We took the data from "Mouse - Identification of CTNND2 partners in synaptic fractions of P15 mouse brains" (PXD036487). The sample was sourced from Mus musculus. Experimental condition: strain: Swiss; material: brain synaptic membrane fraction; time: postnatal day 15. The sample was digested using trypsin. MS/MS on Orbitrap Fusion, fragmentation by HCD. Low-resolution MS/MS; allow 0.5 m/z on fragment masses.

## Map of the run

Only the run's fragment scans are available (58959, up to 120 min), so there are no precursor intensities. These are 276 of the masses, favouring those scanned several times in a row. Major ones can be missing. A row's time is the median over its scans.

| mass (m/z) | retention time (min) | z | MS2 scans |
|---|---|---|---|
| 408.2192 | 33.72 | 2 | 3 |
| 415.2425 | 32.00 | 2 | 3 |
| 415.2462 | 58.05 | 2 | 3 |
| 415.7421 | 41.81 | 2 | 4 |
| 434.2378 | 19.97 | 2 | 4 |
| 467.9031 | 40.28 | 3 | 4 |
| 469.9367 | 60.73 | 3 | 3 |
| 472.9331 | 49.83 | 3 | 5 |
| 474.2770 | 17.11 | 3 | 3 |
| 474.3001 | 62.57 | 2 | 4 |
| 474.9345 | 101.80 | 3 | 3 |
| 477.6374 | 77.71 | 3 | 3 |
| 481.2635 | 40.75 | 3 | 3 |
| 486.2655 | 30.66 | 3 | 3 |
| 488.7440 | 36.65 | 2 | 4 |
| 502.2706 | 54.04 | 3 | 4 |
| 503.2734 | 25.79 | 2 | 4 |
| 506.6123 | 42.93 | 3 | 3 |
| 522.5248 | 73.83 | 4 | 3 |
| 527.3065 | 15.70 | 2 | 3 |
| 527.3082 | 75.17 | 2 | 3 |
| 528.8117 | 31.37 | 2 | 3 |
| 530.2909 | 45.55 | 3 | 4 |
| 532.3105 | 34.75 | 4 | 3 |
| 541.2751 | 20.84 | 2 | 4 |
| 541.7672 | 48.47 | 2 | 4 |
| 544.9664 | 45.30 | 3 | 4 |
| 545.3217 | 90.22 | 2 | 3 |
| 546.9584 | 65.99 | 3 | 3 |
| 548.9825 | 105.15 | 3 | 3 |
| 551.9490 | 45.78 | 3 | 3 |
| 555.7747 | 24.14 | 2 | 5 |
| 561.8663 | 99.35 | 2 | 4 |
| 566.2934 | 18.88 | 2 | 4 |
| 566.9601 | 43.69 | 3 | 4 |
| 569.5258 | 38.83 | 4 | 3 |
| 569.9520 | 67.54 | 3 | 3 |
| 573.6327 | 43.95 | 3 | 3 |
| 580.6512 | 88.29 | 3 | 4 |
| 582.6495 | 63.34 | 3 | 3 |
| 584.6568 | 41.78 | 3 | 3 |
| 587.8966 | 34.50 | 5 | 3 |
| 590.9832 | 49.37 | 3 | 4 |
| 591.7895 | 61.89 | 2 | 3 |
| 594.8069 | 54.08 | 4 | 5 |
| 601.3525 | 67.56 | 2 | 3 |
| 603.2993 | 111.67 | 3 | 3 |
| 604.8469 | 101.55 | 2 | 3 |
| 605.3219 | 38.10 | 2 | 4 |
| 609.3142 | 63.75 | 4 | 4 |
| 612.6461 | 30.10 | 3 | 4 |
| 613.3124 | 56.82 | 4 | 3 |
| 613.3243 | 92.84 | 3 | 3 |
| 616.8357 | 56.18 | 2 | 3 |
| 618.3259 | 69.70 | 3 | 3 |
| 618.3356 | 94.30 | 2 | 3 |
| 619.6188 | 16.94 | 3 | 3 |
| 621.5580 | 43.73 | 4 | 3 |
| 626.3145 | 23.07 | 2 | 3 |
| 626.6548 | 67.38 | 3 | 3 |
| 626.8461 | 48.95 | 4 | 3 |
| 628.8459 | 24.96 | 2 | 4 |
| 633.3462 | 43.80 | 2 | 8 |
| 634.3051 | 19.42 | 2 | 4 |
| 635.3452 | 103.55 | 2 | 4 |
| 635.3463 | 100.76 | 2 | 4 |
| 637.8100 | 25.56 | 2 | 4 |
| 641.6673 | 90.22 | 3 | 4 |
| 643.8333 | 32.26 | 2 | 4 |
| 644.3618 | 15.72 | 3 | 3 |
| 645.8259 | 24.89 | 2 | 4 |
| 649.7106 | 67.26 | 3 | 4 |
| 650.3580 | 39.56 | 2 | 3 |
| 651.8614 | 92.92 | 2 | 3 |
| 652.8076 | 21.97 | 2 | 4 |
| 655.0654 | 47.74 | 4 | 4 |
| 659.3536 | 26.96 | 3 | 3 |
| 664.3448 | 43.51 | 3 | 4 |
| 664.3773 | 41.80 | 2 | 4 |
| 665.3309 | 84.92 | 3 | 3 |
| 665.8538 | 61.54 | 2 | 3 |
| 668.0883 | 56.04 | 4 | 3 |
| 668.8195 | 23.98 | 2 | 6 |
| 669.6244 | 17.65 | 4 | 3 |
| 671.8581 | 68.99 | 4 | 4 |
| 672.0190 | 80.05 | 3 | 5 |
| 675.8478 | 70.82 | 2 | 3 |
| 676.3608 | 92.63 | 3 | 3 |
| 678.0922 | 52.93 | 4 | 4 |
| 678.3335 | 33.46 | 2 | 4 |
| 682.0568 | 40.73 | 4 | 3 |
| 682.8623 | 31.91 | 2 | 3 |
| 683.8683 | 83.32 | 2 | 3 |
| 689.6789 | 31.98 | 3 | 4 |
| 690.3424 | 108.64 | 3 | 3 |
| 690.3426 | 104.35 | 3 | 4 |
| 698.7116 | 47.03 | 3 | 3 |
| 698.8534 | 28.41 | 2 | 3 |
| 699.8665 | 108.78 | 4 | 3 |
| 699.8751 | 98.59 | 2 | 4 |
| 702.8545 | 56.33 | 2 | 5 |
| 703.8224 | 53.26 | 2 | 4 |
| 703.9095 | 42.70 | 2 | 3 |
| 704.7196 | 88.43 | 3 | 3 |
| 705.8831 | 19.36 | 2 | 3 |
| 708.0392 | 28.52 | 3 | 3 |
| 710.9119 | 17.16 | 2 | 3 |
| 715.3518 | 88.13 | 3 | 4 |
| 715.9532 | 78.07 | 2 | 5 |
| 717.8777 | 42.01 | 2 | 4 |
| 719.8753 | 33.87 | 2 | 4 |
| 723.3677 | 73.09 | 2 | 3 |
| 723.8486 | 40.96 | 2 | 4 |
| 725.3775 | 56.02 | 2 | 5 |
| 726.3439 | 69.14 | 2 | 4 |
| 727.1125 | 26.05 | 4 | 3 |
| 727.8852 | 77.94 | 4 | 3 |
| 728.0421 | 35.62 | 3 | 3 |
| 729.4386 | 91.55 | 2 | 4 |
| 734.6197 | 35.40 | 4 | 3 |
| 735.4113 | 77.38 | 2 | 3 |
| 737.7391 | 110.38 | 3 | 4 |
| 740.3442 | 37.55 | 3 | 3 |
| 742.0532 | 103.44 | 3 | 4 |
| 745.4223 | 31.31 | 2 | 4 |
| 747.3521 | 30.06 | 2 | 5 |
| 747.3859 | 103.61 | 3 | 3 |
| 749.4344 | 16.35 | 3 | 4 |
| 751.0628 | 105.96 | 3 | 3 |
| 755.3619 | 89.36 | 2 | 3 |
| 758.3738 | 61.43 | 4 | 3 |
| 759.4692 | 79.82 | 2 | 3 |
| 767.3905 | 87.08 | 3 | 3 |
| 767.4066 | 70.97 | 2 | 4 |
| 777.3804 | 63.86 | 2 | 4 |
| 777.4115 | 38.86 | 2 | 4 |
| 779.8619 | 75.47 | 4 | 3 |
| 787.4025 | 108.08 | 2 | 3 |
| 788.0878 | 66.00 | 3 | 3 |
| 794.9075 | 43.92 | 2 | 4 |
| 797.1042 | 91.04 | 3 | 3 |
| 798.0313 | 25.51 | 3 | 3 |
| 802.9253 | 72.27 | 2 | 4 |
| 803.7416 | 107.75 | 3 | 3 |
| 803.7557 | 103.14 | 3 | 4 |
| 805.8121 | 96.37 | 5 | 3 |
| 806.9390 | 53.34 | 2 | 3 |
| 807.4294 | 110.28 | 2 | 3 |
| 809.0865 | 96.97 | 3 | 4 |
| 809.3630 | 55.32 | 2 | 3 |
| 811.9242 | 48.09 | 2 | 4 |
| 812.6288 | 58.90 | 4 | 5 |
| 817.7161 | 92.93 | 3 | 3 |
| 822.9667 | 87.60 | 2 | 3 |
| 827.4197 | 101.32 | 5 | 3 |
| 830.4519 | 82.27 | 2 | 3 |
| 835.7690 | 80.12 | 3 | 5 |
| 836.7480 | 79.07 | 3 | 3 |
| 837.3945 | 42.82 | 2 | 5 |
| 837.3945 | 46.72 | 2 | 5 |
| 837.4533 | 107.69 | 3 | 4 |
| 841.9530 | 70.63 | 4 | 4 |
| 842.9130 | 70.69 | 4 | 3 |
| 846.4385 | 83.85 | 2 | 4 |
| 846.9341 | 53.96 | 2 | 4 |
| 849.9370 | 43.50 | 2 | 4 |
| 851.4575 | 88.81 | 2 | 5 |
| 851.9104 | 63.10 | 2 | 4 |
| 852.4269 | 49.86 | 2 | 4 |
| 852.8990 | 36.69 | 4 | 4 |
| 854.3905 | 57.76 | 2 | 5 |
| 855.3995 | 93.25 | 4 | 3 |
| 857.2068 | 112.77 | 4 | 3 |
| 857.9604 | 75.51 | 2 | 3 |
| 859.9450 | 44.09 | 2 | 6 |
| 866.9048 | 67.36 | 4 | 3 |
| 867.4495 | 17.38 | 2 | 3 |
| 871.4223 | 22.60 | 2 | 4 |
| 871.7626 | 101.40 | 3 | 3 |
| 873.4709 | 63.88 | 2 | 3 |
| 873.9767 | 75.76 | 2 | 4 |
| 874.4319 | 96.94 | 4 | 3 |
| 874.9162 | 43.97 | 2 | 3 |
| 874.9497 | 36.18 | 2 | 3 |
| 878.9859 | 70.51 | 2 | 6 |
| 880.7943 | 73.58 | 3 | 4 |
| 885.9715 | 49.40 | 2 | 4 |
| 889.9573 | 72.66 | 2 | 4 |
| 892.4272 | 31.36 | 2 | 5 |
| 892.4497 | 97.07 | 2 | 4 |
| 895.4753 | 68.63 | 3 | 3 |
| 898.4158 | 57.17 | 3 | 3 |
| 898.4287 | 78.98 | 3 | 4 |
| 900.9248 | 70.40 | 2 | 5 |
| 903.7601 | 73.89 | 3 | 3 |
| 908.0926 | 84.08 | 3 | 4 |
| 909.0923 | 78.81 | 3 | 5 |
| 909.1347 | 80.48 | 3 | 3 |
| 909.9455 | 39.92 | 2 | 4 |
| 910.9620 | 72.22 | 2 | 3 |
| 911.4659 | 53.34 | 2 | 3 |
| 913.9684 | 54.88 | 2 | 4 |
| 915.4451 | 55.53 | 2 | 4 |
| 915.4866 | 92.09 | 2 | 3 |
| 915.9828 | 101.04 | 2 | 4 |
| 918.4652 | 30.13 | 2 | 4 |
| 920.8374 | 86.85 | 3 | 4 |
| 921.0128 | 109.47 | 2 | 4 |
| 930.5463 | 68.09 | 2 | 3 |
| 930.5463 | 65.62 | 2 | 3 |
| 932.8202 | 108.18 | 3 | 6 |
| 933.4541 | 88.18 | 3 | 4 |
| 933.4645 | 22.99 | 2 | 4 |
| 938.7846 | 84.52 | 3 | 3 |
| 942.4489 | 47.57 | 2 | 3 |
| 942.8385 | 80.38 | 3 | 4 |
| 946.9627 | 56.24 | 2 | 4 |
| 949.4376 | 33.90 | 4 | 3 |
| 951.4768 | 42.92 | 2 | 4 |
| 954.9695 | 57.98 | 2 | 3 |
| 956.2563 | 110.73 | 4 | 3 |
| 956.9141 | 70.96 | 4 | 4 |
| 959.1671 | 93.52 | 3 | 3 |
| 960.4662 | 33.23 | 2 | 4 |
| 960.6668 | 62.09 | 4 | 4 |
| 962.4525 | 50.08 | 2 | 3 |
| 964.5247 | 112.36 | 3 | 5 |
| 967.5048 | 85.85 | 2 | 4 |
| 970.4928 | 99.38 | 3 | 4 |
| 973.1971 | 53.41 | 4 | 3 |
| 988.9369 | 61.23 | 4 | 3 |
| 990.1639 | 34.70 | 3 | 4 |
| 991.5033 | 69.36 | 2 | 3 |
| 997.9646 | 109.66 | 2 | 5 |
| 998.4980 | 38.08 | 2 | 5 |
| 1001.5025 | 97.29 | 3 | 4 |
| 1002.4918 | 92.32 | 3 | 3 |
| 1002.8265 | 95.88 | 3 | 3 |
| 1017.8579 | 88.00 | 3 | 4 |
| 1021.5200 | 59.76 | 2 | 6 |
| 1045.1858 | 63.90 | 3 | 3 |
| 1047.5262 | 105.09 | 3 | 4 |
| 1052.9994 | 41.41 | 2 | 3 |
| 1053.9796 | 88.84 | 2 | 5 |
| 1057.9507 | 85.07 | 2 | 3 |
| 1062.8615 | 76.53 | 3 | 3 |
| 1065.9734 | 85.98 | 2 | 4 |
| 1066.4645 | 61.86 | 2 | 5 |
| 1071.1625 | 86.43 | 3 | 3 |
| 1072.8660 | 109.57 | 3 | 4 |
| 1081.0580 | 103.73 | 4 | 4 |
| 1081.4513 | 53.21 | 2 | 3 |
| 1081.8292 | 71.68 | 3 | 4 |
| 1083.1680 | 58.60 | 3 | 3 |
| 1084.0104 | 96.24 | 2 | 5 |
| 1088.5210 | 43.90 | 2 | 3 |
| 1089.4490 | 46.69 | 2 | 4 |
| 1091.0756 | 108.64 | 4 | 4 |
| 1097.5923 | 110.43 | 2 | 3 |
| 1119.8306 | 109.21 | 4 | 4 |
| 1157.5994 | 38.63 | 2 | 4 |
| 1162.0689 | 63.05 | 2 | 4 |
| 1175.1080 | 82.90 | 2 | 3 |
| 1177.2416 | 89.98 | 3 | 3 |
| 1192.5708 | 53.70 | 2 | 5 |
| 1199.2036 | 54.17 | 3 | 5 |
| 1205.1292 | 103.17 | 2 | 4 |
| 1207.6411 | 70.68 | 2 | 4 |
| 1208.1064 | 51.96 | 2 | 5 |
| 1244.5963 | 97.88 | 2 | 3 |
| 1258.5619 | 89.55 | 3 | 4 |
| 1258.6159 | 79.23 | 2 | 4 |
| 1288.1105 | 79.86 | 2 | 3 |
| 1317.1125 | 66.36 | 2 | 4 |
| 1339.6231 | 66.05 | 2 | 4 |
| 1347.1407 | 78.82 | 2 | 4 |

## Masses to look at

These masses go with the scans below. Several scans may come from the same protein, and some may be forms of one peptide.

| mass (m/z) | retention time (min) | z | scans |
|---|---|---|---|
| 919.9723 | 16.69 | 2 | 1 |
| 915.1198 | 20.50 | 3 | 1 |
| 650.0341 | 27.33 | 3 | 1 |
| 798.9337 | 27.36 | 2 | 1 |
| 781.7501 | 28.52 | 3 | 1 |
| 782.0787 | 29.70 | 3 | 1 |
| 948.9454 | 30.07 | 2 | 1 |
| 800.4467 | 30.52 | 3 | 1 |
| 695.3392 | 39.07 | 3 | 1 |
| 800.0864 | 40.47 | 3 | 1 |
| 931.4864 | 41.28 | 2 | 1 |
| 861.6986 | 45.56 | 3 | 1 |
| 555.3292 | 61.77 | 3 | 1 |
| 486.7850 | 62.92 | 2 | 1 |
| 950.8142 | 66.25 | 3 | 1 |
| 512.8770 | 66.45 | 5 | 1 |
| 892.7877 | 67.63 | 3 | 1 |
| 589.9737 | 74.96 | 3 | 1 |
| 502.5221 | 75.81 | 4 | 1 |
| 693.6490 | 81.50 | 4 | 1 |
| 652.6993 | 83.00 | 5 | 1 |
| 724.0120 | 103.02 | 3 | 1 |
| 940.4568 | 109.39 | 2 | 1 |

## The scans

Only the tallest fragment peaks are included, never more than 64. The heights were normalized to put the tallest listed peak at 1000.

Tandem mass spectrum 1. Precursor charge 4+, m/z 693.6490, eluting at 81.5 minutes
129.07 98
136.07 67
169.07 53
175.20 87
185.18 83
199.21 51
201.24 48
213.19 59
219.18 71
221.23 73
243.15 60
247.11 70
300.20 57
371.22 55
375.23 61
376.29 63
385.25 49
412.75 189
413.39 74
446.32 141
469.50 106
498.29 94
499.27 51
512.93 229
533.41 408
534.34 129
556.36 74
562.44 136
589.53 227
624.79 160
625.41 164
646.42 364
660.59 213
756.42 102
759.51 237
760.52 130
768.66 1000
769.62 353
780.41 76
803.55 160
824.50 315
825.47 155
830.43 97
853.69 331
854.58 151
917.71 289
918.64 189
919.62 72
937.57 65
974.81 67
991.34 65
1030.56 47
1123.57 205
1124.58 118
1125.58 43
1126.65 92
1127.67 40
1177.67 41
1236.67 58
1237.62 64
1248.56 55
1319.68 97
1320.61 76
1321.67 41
Peptide call: LREVPTGALEGLPALKELQLSGNPLR, 99%
Source protein: Chondroadherin-like protein (Chadl, E9Q7T7)
Ions assigned:
175.20  y1
371.22  a3
385.25  y3
412.75  b8^2
469.50  b9^2
498.29  b4
512.93  y14^3
556.36  y5
562.44  b11^2
625.41  y6-H2O
756.42  y7
759.51  b15^2 or y14-H2O^2
768.66  y14^2
824.50  b8
825.47  b8 iso1
853.69  y16^2
937.57  b9
974.81  y18^2
1123.57  b11
1124.58  b11 iso1
1126.65  y10
1127.67  y10 iso1
1237.62  y11-NH3

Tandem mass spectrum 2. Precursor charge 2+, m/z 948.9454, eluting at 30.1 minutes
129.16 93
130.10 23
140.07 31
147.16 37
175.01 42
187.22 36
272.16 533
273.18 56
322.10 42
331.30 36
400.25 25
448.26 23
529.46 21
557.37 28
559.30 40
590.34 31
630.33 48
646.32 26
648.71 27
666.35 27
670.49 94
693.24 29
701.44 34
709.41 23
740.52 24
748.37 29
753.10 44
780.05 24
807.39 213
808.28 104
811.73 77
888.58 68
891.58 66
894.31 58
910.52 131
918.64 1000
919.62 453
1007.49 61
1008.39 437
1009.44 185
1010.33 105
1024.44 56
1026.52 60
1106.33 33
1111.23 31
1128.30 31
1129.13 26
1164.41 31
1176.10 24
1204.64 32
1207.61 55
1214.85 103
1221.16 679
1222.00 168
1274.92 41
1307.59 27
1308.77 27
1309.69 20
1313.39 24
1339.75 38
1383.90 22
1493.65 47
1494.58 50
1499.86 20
Peptide call: KDSFSQESSPSSPSDLAK, 90%
Source protein: Protein piccolo (Pclo, Q9QYX7)
Ions assigned:
129.16  y1-H2O
147.16  y1
630.33  y6
693.24  b6
891.58  b8-H2O
1204.64  y12

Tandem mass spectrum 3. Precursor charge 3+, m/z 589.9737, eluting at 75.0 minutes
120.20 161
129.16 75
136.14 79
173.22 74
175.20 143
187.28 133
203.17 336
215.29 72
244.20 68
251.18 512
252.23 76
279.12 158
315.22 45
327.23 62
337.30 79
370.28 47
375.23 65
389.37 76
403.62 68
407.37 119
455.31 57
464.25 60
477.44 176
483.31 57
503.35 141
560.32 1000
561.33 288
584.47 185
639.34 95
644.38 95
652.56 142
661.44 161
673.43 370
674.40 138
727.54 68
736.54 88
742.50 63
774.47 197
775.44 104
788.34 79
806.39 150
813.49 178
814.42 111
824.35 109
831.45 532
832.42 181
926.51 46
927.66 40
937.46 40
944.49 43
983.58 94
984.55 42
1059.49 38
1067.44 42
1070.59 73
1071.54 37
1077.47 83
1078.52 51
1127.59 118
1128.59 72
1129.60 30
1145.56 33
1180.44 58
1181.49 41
Peptide call: FMGSSLGSGLGTLGNTIR, 99%
Source protein: Protein piccolo (Pclo, Q9QYX7)
Ions assigned:
175.20  y1
251.18  a2
279.12  b2
337.30  y6^2
389.37  y3
503.35  y4
560.32  y5
561.33  y5 iso1
673.43  y6
674.40  y6 iso1
736.54  y16-H2O^2
774.47  y7
775.44  y7 iso1
806.39  b9-H2O
813.49  y8-H2O
824.35  b9
831.45  y8
832.42  y8 iso1
926.51  y9-H2O
937.46  b10
944.49  y9
983.58  y10-H2O
1070.59  y11-H2O
1071.54  y11-H2O iso1
1077.47  b12-H2O
1078.52  b12-H2O iso1
1127.59  y12-H2O
1145.56  y12

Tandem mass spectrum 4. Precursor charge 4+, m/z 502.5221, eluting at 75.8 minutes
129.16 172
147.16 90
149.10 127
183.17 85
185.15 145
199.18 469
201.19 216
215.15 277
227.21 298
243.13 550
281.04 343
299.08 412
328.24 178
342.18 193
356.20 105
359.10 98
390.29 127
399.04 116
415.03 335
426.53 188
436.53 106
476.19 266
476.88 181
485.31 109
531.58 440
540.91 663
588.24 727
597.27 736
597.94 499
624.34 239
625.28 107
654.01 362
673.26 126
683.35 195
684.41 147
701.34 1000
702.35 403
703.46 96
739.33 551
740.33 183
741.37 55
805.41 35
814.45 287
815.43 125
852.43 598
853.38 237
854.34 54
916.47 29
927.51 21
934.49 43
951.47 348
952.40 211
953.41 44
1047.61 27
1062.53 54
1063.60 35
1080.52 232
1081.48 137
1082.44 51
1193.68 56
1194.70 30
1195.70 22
Peptide call: KETGDGIILEVLDAYKDK, 99%
Source protein: Protein piccolo (Pclo, Q9QYX7)
Ions assigned:
129.16  y1-H2O
147.16  y1
342.18  b3-NH3
359.10  b3
390.29  y3
436.53  y11^3
476.19  y8^2
531.58  y14^3
540.91  y9^2
588.24  b6
597.27  y10^2
624.34  y5
625.28  y5 iso1
654.01  y11^2
683.35  b7-H2O or b13-H2O^2
701.34  b7
702.35  b7 iso1
739.33  y6
740.33  y6 iso1
814.45  b8
815.43  b8 iso1
852.43  y7
853.38  y7 iso1
927.51  b9
934.49  y8-NH3
951.47  y8
952.40  y8 iso1
1062.53  y9-H2O
1063.60  y9-H2O iso1
1080.52  y9
1081.48  y9 iso1
1193.68  y10
1194.70  y10 iso1

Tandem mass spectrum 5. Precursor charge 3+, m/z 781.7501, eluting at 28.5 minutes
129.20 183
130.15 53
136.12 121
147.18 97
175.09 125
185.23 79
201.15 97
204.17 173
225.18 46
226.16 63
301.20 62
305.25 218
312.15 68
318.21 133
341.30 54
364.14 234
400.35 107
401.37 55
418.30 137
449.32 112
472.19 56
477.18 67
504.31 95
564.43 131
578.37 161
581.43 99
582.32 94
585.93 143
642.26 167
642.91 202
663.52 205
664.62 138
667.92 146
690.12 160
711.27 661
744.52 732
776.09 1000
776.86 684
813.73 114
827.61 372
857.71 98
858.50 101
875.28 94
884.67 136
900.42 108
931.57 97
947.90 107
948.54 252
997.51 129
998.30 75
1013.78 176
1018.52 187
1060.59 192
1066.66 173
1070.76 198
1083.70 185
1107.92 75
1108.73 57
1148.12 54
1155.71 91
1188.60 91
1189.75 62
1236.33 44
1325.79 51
Peptide call: LVHSRPLSQHQEQILQMNGK, 99%
Source protein: Protein piccolo (Pclo, Q9QYX7)
Ions assigned:
147.18  y1
185.23  a2
204.17  y2
225.18  y4^2
301.20  y3-NH3
318.21  y3
449.32  y4
578.37  b10^2
585.93  y10-H2O^2
642.26  b11^2
663.52  y11^2
690.12  y6 or b6
711.27  y18^3
744.52  y19^3
776.09  parent-H2O^3
827.61  y14^2 or b14^2
931.57  y8
947.90  b16^2
997.51  y17^2
1013.78  b17^2
1018.52  b9
1060.59  y9
1070.76  b18^2
1155.71  b10
1188.60  y10
1189.75  y10 iso1
1325.79  y11

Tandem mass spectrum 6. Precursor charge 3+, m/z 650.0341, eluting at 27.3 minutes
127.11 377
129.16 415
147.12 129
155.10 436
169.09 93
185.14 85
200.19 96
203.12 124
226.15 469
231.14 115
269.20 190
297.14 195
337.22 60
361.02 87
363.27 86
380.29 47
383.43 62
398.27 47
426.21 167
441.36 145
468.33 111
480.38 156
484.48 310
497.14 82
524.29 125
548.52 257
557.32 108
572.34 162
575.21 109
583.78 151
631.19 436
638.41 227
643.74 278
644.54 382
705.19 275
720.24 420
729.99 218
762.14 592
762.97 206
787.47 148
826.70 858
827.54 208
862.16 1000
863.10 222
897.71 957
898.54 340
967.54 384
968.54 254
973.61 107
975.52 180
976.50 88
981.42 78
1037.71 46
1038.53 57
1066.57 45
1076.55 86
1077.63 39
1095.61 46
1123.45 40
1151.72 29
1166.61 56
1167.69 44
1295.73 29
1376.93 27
Peptide call: GPAAENLEAKPVQAPTVKK, 99%
Source protein: Protein piccolo (Pclo, Q9QYX7)
Ions assigned:
127.11  a2
129.16  y1-H2O
147.12  y1
155.10  b2
226.15  b3
269.20  a4
297.14  b4
398.27  a5
426.21  b5
484.48  y9^2
548.52  y10^2
572.34  y5
583.78  y11^2
631.19  y18^3
705.19  y13^2
762.14  y14^2
826.70  y15^2
862.16  y16^2
897.71  y17^2
967.54  y9
968.54  y9 iso1
981.42  b10
1095.61  y10
1166.61  y11
1167.69  y11 iso1
1295.73  y12
1376.93  b14

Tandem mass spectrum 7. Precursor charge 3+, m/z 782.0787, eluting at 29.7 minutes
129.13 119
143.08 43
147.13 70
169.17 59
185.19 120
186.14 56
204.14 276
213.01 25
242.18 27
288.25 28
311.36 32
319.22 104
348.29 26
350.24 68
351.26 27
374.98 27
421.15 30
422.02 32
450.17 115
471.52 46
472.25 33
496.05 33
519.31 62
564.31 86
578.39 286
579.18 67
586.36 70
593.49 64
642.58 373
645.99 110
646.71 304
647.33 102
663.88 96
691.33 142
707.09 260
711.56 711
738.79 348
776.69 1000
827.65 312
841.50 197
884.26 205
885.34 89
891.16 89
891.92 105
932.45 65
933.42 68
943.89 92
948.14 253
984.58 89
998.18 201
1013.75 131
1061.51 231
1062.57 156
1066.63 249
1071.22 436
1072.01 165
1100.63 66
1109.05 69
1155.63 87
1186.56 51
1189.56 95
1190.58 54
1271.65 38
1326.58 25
Compared with scan 5, the neutral mass is about 0.99 Da heavier. Recurring here: scan 5's b11^2, b16^2, b17^2, b18^2, y1, y2, y11^2 and y18^3.
Peptide call: LVHSRPLSQHQEQILQMN[+0.9840]GK, 99%
Source protein: Protein piccolo (Pclo, Q9QYX7)
Ions assigned:
129.13  y1-H2O
147.13  y1
185.19  a2
204.14  y2
213.01  b2
319.22  y3
350.24  b3
450.17  y4
578.39  b10^2 or y5
586.36  y10-H2O^2
593.49  b5
642.58  b11^2
663.88  y11^2
691.33  y6
707.09  b12^2
711.56  y18^3
827.65  b14^2
884.26  b15^2
932.45  y8
948.14  b16^2
998.18  y17^2
1013.75  b17^2
1061.51  y9
1062.57  y9 iso1
1066.63  y18^2
1071.22  b18^2
1155.63  b10
1189.56  y10
1190.58  y10 iso1
1326.58  y11

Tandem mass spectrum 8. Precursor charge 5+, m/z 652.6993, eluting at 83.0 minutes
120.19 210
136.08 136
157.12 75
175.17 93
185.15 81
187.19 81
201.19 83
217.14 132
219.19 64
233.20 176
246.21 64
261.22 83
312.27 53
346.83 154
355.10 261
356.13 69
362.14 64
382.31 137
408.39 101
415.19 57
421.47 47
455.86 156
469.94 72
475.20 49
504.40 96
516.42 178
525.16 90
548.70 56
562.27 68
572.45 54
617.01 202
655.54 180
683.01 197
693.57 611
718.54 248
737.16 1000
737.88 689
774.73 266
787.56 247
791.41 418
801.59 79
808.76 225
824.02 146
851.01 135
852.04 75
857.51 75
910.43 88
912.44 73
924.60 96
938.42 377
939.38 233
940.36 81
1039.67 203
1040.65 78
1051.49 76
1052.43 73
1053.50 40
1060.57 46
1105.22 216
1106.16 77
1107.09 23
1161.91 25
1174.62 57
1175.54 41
Peptide call: GYDRDIAFIMDDFQHAMSDSEAYHLRR, 99%
Source protein: Protein piccolo (Pclo, Q9QYX7)
Ions assigned:
120.19  imm F
136.08  imm Y
157.12  y1-H2O
175.17  y1
408.39  y6^2
469.94  b8^2
475.20  b4-NH3
516.42  y8^2
525.16  y13^3
683.01  y11^2
693.57  y17^3
718.54  y12^2
737.16  y18^3
737.88  b19-H2O^3
774.73  y19^3
791.41  b7
824.02  y20^3
851.01  y14^2
910.43  a8
924.60  y15^2
938.42  b8
939.38  b8 iso1
1039.67  y17^2
1051.49  b9
1105.22  y18^2

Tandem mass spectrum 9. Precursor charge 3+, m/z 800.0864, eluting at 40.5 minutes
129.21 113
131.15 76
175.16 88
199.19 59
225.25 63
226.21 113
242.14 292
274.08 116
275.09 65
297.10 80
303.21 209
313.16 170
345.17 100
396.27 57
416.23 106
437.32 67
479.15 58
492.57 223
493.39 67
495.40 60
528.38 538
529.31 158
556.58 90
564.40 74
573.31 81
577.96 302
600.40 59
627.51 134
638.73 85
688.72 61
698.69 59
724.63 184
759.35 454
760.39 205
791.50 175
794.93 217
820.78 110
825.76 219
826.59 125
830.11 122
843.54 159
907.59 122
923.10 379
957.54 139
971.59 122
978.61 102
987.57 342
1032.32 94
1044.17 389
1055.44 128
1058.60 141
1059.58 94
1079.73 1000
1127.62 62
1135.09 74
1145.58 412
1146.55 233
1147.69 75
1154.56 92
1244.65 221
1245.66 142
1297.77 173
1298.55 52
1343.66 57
Peptide call: TGTRGSAQPQAVVSSQNEALLGAR, 99%
Source protein: Armadillo repeat containing, X-linked 4 (Armcx4, E9PWM3)
Ions assigned:
131.15  a2
175.16  y1
242.14  b3-H2O
303.21  y3
416.23  y4 or b4
528.38  b11^2
529.31  y5
573.31  y11^2
577.96  b12^2
600.40  y6
627.51  b13^2
759.35  b8
760.39  b8 iso1
820.78  y16^2
843.54  y8
971.59  y9
1055.44  b11
1058.60  y10
1059.58  y10 iso1
1127.62  y11-H2O
1145.58  y11
1146.55  y11 iso1
1154.56  b12
1244.65  y12
1245.66  y12 iso1
1343.66  y13

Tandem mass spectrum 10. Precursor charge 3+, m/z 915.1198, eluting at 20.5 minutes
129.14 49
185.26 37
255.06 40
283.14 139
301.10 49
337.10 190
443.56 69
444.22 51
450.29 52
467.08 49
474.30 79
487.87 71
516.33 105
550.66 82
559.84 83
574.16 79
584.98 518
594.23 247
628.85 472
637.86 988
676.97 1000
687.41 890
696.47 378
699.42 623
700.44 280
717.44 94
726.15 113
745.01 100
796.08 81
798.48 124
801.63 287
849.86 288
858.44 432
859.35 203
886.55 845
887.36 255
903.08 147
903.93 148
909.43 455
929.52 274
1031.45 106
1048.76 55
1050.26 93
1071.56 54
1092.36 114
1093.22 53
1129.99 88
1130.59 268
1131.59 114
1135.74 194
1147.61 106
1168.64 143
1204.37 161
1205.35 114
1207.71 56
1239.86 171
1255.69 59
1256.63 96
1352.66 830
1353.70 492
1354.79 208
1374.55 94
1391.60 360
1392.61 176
Peptide call: GAHAHSGPTSAGSSSVPSPGQPGSPSVSKK, 99%
Source protein: Protein piccolo (Pclo, Q9QYX7)
Ions assigned:
337.10  b4
474.30  b5
487.87  b11^2
516.33  b12^2
559.84  b13^2
584.98  y12^2
637.86  b15-H2O^2
676.97  y14^2 or y22^3
696.47  b16^2
717.44  y15-H2O^2
745.01  b17^2
798.48  b9-H2O
886.55  y9
887.36  y9 iso1
909.43  parent-H2O^3
929.52  b21^2
1031.45  b12
1050.26  b24^2
1071.56  y11
1092.36  y24^2
1135.74  y25^2
1168.64  y12
1204.37  y26^2
1239.86  y27^2
1255.69  y13
1352.66  y14
1353.70  y14 iso1
1391.60  b16
1392.61  b16 iso1

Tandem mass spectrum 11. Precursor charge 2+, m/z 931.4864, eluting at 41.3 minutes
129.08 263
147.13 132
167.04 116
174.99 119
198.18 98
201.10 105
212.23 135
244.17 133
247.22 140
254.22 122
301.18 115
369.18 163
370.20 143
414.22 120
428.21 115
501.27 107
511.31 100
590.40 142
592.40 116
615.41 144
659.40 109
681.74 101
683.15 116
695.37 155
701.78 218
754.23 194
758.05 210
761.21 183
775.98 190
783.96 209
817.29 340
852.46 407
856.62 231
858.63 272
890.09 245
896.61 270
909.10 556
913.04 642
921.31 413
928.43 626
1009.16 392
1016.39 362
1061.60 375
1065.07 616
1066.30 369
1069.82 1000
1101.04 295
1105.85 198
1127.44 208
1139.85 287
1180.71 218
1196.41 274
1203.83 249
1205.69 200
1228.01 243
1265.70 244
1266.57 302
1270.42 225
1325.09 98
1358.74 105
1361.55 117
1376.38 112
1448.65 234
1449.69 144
Peptide call: GTAALSSAFSLHEKDLSK, 99%
Source protein: Protein piccolo (Pclo, Q9QYX7)
Ions assigned:
129.08  y1-H2O
147.13  y1
212.23  b3-H2O
301.18  b4
414.22  b5
501.27  b6
590.40  y5
659.40  b8
681.74  y12^2
817.29  y15^2
852.46  y16^2
856.62  y7
858.63  b17^2
1203.83  y10
1448.65  y13
1449.69  y13 iso1

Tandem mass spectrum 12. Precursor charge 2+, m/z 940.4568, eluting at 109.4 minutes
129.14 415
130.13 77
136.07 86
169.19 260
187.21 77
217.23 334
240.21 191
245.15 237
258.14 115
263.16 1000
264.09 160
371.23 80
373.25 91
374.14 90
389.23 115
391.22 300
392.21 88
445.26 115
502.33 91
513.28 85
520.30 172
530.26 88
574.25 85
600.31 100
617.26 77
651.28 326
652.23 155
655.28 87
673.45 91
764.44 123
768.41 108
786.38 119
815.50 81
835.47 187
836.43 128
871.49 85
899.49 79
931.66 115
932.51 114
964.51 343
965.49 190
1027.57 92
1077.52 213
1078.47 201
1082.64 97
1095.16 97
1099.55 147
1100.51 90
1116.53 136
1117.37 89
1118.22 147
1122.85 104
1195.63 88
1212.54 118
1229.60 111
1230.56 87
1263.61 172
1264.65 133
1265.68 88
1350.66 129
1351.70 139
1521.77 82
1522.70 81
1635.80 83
Peptide call: LMNGNSWIEALMEKPF, 99%
Source protein: Vacuolar protein sorting-associated protein 33A (Vps33a, Q9D2N9)
Ions assigned:
187.21  y3-H2O^2
217.23  a2
245.15  b2
263.16  y2
373.25  y3-H2O
391.22  y3
392.21  y3 iso1
502.33  a5 or y4-H2O
513.28  b5-NH3
520.30  y4
530.26  b5
600.31  b6-NH3
617.26  b6
651.28  y5
652.23  y5 iso1
764.44  y6
786.38  b7-NH3
835.47  y7
836.43  y7 iso1
899.49  b8-NH3
931.66  parent-H2O^2
964.51  y8
965.49  y8 iso1
1027.57  b9-H2O
1077.52  y9
1099.55  b10-NH3
1100.51  b10-NH3 iso1
1116.53  b10
1117.37  b10 iso1
1212.54  b11-NH3
1229.60  b11
1230.56  b11 iso1
1263.61  y10
1264.65  y10 iso1
1350.66  y11
1521.77  y13
1522.70  y13 iso1
1635.80  y14

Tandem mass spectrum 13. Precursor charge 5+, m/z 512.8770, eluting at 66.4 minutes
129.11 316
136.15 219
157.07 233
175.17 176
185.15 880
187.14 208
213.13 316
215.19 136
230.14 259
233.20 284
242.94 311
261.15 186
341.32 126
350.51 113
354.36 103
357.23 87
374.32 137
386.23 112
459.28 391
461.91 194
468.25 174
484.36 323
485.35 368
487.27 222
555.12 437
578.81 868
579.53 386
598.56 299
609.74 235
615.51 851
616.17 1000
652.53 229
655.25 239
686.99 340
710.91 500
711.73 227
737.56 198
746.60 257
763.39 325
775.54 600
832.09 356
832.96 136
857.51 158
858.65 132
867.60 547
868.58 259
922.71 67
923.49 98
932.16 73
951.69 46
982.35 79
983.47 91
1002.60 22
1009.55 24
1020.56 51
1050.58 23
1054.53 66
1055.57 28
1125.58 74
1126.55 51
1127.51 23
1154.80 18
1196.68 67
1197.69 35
Peptide call: LVGSQLTQALESHAAAFKERFEK, 99%
Source protein: Mannosyl-oligosaccharide glucosidase (Mogs, Q80UM7)
Ions assigned:
129.11  y1-H2O
185.15  a2
213.13  b2
350.51  b7^2
357.23  b4
485.35  b5
555.12  y14^3
578.81  y15^3
579.53  y4
598.56  b6
655.25  y17^3
710.91  y12^2
775.54  y13^2
832.09  y14^2
867.60  y15^2
922.71  y16-H2O^2
982.35  y17^2
983.47  y7
1054.53  y8
1055.57  y8 iso1
1125.58  y9
1126.55  y9 iso1
1196.68  y10
1197.69  y10 iso1

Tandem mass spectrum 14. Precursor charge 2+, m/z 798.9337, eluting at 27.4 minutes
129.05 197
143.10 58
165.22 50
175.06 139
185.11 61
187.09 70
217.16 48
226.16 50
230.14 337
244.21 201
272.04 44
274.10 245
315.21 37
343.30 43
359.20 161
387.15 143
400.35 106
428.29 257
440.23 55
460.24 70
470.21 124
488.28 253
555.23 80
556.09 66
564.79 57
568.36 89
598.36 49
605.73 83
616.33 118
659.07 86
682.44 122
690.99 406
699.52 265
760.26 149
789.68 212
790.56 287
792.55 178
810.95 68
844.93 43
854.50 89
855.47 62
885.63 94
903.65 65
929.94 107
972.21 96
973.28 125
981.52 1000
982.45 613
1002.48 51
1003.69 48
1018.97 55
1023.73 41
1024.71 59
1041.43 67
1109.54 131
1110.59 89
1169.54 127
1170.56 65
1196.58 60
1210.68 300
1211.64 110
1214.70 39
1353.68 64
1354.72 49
Peptide call: SEGITKPSLQQPSPK, 99%
Source protein: Protein piccolo (Pclo, Q9QYX7)
Ions assigned:
129.05  y1-H2O
217.16  b2
226.16  y2-H2O
244.21  y2
274.10  b3
359.20  a4
387.15  b4
428.29  y4
460.24  a5
470.21  b5-H2O
488.28  b5
555.23  y10^2
598.36  b6-H2O
605.73  y11^2
616.33  b6
690.99  y13^2
789.68  parent-H2O^2
981.52  y9
982.45  y9 iso1
1041.43  b10
1109.54  y10
1110.59  y10 iso1
1169.54  b11
1170.56  b11 iso1
1210.68  y11
1211.64  y11 iso1
1353.68  b13
1354.72  b13 iso1

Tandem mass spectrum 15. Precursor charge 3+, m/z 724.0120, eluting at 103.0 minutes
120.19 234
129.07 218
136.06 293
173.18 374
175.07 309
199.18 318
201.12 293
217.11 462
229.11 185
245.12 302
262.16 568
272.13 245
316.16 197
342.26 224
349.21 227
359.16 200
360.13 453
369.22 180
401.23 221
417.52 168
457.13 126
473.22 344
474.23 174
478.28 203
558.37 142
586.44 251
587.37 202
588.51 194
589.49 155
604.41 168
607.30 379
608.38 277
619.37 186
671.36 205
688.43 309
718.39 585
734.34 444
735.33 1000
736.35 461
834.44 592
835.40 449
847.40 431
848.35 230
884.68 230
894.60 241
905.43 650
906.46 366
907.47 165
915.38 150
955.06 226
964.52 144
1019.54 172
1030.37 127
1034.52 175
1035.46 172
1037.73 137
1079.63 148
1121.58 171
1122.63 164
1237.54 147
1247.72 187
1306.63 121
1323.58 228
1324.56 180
Peptide call: FNPFDLISDSEAVQEETTK, 99%
Source protein: Protein piccolo (Pclo, Q9QYX7)
Ions assigned:
129.07  y1-H2O
175.07  y3^2
245.12  b2-NH3
262.16  b2
349.21  y3
359.16  b3
478.28  y4
607.30  y5
734.34  b6
735.33  y6
736.35  y6 iso1
834.44  y7
847.40  b7
848.35  b7 iso1
905.43  y8
955.06  y17^2
1034.52  y9
1121.58  y10
1323.58  y12
1324.56  y12 iso1

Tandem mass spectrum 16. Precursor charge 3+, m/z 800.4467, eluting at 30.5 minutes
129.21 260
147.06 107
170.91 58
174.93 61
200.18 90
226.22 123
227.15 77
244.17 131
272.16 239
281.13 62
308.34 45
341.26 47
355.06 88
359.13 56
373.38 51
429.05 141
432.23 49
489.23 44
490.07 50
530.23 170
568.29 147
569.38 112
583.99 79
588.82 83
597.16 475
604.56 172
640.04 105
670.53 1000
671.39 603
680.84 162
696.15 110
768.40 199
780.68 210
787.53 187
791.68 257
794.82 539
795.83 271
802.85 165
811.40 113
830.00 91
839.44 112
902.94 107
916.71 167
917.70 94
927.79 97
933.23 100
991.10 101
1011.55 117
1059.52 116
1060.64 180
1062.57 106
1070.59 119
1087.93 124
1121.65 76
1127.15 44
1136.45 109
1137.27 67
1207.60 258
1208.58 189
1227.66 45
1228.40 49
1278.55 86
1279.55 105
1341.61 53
Peptide call: KPSAALPEQAKAPVADVEPKQPK, 99%
Source protein: Protein piccolo (Pclo, Q9QYX7)
Ions assigned:
147.06  y1
226.22  b2
244.17  y2
568.29  b6
597.16  y5 or b12^2
604.56  y11^2
640.04  y12^2
794.82  parent-H2O^3
916.71  y17^2
1011.55  y9
1087.93  y21^2
1121.65  b11
1136.45  y22^2
1207.60  y11
1208.58  y11 iso1
1278.55  y12

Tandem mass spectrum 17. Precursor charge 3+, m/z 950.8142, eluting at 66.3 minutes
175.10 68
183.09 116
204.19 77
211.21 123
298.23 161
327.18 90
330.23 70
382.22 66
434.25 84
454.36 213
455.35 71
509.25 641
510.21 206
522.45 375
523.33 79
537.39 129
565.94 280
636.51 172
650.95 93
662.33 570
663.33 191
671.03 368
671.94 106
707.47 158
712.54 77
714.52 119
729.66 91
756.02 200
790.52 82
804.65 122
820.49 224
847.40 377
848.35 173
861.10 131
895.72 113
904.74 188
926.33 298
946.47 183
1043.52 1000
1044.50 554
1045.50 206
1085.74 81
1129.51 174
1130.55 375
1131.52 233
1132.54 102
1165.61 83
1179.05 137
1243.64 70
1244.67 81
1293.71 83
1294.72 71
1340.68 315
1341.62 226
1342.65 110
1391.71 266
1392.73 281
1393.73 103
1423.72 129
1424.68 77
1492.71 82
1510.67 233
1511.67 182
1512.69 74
Peptide call: GRIPIVAQNSEEESPLSPVGQPMGMAR, 99%
Source protein: Protein piccolo (Pclo, Q9QYX7)
Ions assigned:
175.10  y1
327.18  b3
434.25  y4
522.45  y10^2
537.39  b5
565.94  y11^2
636.51  b6
662.33  y6
663.33  y6 iso1
671.03  y13^2
707.47  b7
712.54  b13^2
714.52  y14^2
756.02  b14^2
790.52  y7
804.65  b15^2
847.40  y8
848.35  y8 iso1
861.10  b16^2
904.74  b17^2
946.47  y9
1043.52  y10
1044.50  y10 iso1
1130.55  y11
1131.52  y11 iso1
1165.61  b11
1243.64  y12
1340.68  y13
1341.62  y13 iso1
1423.72  b13
1424.68  b13 iso1
1492.71  b14-H2O
1510.67  b14
1511.67  b14 iso1

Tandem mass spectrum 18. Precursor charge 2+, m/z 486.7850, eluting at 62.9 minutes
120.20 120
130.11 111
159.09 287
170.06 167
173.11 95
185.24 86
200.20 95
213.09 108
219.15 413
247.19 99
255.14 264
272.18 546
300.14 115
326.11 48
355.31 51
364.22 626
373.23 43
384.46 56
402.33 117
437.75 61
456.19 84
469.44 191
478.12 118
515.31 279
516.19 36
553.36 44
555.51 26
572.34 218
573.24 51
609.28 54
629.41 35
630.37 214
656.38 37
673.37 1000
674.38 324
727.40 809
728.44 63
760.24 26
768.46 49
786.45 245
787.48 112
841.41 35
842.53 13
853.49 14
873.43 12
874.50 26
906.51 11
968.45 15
Peptide call: WLTGLNLR, 95%
Source protein: Chondroadherin-like protein (Chadl, E9Q7T7)
Ions assigned:
272.18  a2
300.14  b2
373.23  a3
402.33  y3
515.31  y4
516.19  y4 iso1
553.36  b5-H2O
572.34  y5
573.24  y5 iso1
656.38  y6-NH3
673.37  y6
674.38  y6 iso1
768.46  y7-H2O
786.45  y7
787.48  y7 iso1

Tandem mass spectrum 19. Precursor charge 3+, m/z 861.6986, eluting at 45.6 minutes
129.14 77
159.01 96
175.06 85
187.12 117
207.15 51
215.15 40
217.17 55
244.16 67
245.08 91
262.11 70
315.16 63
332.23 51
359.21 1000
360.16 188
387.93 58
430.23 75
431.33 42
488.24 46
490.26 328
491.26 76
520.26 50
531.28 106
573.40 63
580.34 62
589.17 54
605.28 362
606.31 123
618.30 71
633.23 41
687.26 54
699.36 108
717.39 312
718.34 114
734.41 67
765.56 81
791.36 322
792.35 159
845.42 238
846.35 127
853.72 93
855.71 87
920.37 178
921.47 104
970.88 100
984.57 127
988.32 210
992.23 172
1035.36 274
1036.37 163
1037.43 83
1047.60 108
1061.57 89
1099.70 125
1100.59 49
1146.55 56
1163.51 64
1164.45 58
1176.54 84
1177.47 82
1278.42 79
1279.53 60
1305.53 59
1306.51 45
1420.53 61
Peptide call: KSVDTSVQTDDEDQDEWDMPSR, 99%
Source protein: Protein piccolo (Pclo, Q9QYX7)
Ions assigned:
159.01  imm W
175.06  y1
244.16  y2-H2O
245.08  y2-NH3
262.11  y2
315.16  b3
359.21  y3
360.16  y3 iso1
430.23  b4
490.26  y4
491.26  y4 iso1
531.28  b5
605.28  y5
606.31  y5 iso1
618.30  b6
699.36  b7-H2O
717.39  b7
718.34  b7 iso1
791.36  y6
792.35  y6 iso1
845.42  b8
846.35  b8 iso1
855.71  parent-H2O^3
920.37  y7
921.47  y7 iso1
1035.36  y8
1036.37  y8 iso1
1047.60  b18^2
1061.57  b10
1146.55  y9-NH3
1163.51  y9
1164.45  y9 iso1
1176.54  b11
1278.42  y10
1279.53  y10 iso1
1305.53  b12
1306.51  b12 iso1
1420.53  b13

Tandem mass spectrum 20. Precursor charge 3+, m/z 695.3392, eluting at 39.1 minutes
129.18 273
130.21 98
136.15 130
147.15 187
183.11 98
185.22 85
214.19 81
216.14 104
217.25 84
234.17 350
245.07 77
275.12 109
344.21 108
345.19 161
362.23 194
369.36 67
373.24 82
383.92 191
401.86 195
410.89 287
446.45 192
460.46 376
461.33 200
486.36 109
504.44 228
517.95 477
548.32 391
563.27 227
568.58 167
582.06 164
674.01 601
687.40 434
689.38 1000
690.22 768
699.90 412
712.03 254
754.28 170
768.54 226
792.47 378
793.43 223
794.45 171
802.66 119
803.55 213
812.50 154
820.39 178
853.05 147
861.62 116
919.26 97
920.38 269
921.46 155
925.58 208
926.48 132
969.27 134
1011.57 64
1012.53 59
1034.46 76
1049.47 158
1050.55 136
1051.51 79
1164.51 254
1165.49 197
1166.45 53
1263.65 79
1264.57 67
Peptide call: GRMSMKEVDEQMLSVQSK isolated at M+1, 99%
Source protein: Tubulin beta-4A chain (Tubb4a, Q9D6F9)
Ions assigned:
129.18  y1-H2O
147.15  y1
214.19  b2
216.14  y2-H2O
234.17  y2
344.21  y3-H2O
345.19  b3
362.23  y3
410.89  b7^2
460.46  b8^2
461.33  y4
517.95  b9^2
548.32  y5
563.27  b5
689.38  parent-H2O^3
712.03  b12^2
768.54  b13^2
792.47  y7
793.43  y7 iso1
820.39  b7
861.62  b15^2
920.38  y8
921.46  y8 iso1
925.58  b16^2
969.27  b17^2
1034.46  b9
1049.47  y9
1164.51  y10
1165.49  y10 iso1
1263.65  y11
1264.57  y11 iso1

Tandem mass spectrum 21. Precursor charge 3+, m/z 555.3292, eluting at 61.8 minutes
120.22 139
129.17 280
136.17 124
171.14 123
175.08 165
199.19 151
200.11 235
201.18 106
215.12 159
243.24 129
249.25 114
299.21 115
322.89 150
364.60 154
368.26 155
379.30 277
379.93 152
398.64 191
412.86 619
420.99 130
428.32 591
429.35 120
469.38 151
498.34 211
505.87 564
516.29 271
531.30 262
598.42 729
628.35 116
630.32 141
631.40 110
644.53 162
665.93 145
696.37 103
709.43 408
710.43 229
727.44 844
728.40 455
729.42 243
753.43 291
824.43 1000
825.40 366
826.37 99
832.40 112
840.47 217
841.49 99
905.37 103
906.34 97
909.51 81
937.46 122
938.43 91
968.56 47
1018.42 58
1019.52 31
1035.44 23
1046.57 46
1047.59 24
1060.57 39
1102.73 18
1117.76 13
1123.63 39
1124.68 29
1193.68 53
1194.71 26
Compared with scan 1, this peptide measures about 1107.60 Da lighter. Recurring here: scan 1's b4, b8, b8^2, b9, b9^2 and b11. Shifted by that mass, divided by the ion's charge: scan 1's y18^2 to 420.99 (y8^2 here).
Peptide call: LREVPTGALEGLPALK, 99%
Source protein: Chondroadherin-like protein (Chadl, E9Q7T7)
Ions assigned:
129.17  y1-H2O
200.11  b3^2
412.86  b8^2
420.99  y8^2
428.32  y4
429.35  y4 iso1
469.38  b9^2
498.34  b4
598.42  y6
696.37  b6
709.43  y7-H2O
727.44  y7
728.40  y7 iso1
753.43  b7
824.43  b8
825.40  b8 iso1
840.47  y8
841.49  y8 iso1
937.46  b9
938.43  b9 iso1
968.56  y10
1123.63  b11
1124.68  b11 iso1

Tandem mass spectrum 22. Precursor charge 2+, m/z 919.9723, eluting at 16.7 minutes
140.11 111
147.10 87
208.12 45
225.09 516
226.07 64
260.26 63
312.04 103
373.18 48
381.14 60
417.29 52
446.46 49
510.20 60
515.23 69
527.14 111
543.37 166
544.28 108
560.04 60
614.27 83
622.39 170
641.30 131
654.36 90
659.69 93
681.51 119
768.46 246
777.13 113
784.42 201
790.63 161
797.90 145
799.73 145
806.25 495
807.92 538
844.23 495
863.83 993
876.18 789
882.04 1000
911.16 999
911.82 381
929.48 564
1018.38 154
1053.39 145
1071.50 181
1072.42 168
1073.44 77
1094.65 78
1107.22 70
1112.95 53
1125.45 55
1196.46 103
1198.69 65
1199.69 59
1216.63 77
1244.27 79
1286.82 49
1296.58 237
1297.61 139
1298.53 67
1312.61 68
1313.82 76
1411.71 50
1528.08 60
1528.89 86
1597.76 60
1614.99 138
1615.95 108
Peptide call: SHSSQNSQQSPKPSVIK, 99%
Source protein: Protein piccolo (Pclo, Q9QYX7)
Ions assigned:
147.10  y1
208.12  b2-NH3
225.09  b2
260.26  y2
312.04  b3
381.14  b4-H2O
446.46  y4
510.20  b5-NH3
527.14  b5
543.37  y5
641.30  b6
654.36  y6-NH3
768.46  y7
790.63  b15^2
807.92  y15^2
876.18  y16^2
911.16  parent-H2O^2
911.82  parent-NH3^2
1053.39  b10-H2O
1071.50  b10
1094.65  y10-NH3
1198.69  y11
1199.69  y11 iso1
1296.58  b12
1297.61  b12 iso1
1312.61  y12
1597.76  y15-NH3
1614.99  y15
1615.95  y15 iso1

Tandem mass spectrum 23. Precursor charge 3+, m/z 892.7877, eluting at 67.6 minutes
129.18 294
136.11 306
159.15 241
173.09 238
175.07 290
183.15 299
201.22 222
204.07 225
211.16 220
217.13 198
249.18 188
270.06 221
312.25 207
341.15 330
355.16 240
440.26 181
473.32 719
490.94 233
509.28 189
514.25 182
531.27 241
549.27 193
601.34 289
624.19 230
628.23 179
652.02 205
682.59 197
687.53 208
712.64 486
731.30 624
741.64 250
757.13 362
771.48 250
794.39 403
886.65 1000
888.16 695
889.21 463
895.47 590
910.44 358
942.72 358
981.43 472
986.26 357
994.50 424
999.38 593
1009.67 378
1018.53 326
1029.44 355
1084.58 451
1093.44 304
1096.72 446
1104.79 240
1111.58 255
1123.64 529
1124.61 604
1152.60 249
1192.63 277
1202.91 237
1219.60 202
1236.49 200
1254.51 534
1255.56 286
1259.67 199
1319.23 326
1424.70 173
Peptide call: DLSGIHTTDAITSLSALHQSQPMPR, 90%
Source protein: Protein piccolo (Pclo, Q9QYX7)
Ions assigned:
175.07  y1
201.22  a2
211.16  b2-H2O
312.25  b6^2
355.16  b4-H2O
490.94  y8^2
628.23  y5
652.02  y18^3
731.30  y20^3
757.13  b15^2
981.43  b19^2
1093.44  y9
1124.61  b11
1152.60  y21^2
1202.91  b23^2

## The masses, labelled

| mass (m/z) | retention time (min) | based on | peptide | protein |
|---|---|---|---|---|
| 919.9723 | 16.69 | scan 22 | SHSSQNSQQSPKPSVIK | Pclo |
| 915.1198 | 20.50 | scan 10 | GAHAHSGPTSAGSSSVPSPGQPGSPSVSKK | Pclo |
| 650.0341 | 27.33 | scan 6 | GPAAENLEAKPVQAPTVKK | Pclo |
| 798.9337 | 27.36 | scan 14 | SEGITKPSLQQPSPK | Pclo |
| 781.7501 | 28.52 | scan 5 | LVHSRPLSQHQEQILQMNGK | Pclo |
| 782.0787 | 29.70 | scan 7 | LVHSRPLSQHQEQILQMN[+0.9840]GK | Pclo |
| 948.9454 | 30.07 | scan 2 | KDSFSQESSPSSPSDLAK | Pclo |
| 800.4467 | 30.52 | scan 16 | KPSAALPEQAKAPVADVEPKQPK | Pclo |
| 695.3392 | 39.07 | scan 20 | GRMSMKEVDEQMLSVQSK isolated at M+1 | Tubb4a |
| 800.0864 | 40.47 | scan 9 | TGTRGSAQPQAVVSSQNEALLGAR | Armcx4 |
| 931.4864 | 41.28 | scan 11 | GTAALSSAFSLHEKDLSK | Pclo |
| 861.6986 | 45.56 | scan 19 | KSVDTSVQTDDEDQDEWDMPSR | Pclo |
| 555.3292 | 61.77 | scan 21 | LREVPTGALEGLPALK | Chadl |
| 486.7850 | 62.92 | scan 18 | WLTGLNLR | Chadl |
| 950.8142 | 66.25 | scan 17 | GRIPIVAQNSEEESPLSPVGQPMGMAR | Pclo |
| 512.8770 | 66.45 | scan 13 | LVGSQLTQALESHAAAFKERFEK | Mogs |
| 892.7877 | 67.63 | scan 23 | DLSGIHTTDAITSLSALHQSQPMPR | Pclo |
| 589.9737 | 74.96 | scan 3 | FMGSSLGSGLGTLGNTIR | Pclo |
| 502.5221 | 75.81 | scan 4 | KETGDGIILEVLDAYKDK | Pclo |
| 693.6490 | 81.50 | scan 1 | LREVPTGALEGLPALKELQLSGNPLR | Chadl |
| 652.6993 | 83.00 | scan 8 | GYDRDIAFIMDDFQHAMSDSEAYHLRR | Pclo |
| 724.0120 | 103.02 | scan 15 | FNPFDLISDSEAVQEETTK | Pclo |
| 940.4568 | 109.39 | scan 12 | LMNGNSWIEALMEKPF | Vps33a |

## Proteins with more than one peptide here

- Scans 1, 18 and 21: 3 peptides of Chondroadherin-like protein (Chadl, E9Q7T7). These scans cover residues 580-605 and 688-695 of its 748 residues.
- Scans 2, 3, 4, 5, 6, 7, 8, 10, 11, 14, 15, 16, 17, 19, 22 and 23: 15 peptides of Protein piccolo (Pclo, Q9QYX7). These scans cover residues 170-188, 200-214, 679-701, 940-958, 1330-1347, 2239-2256, 3046-3070, 3395-3416, 3986-4003, 4183-4200, 4277-4303, 4341-4367, 4395-4414, 4575-4604 and 4765-4781 of its 5068 residues.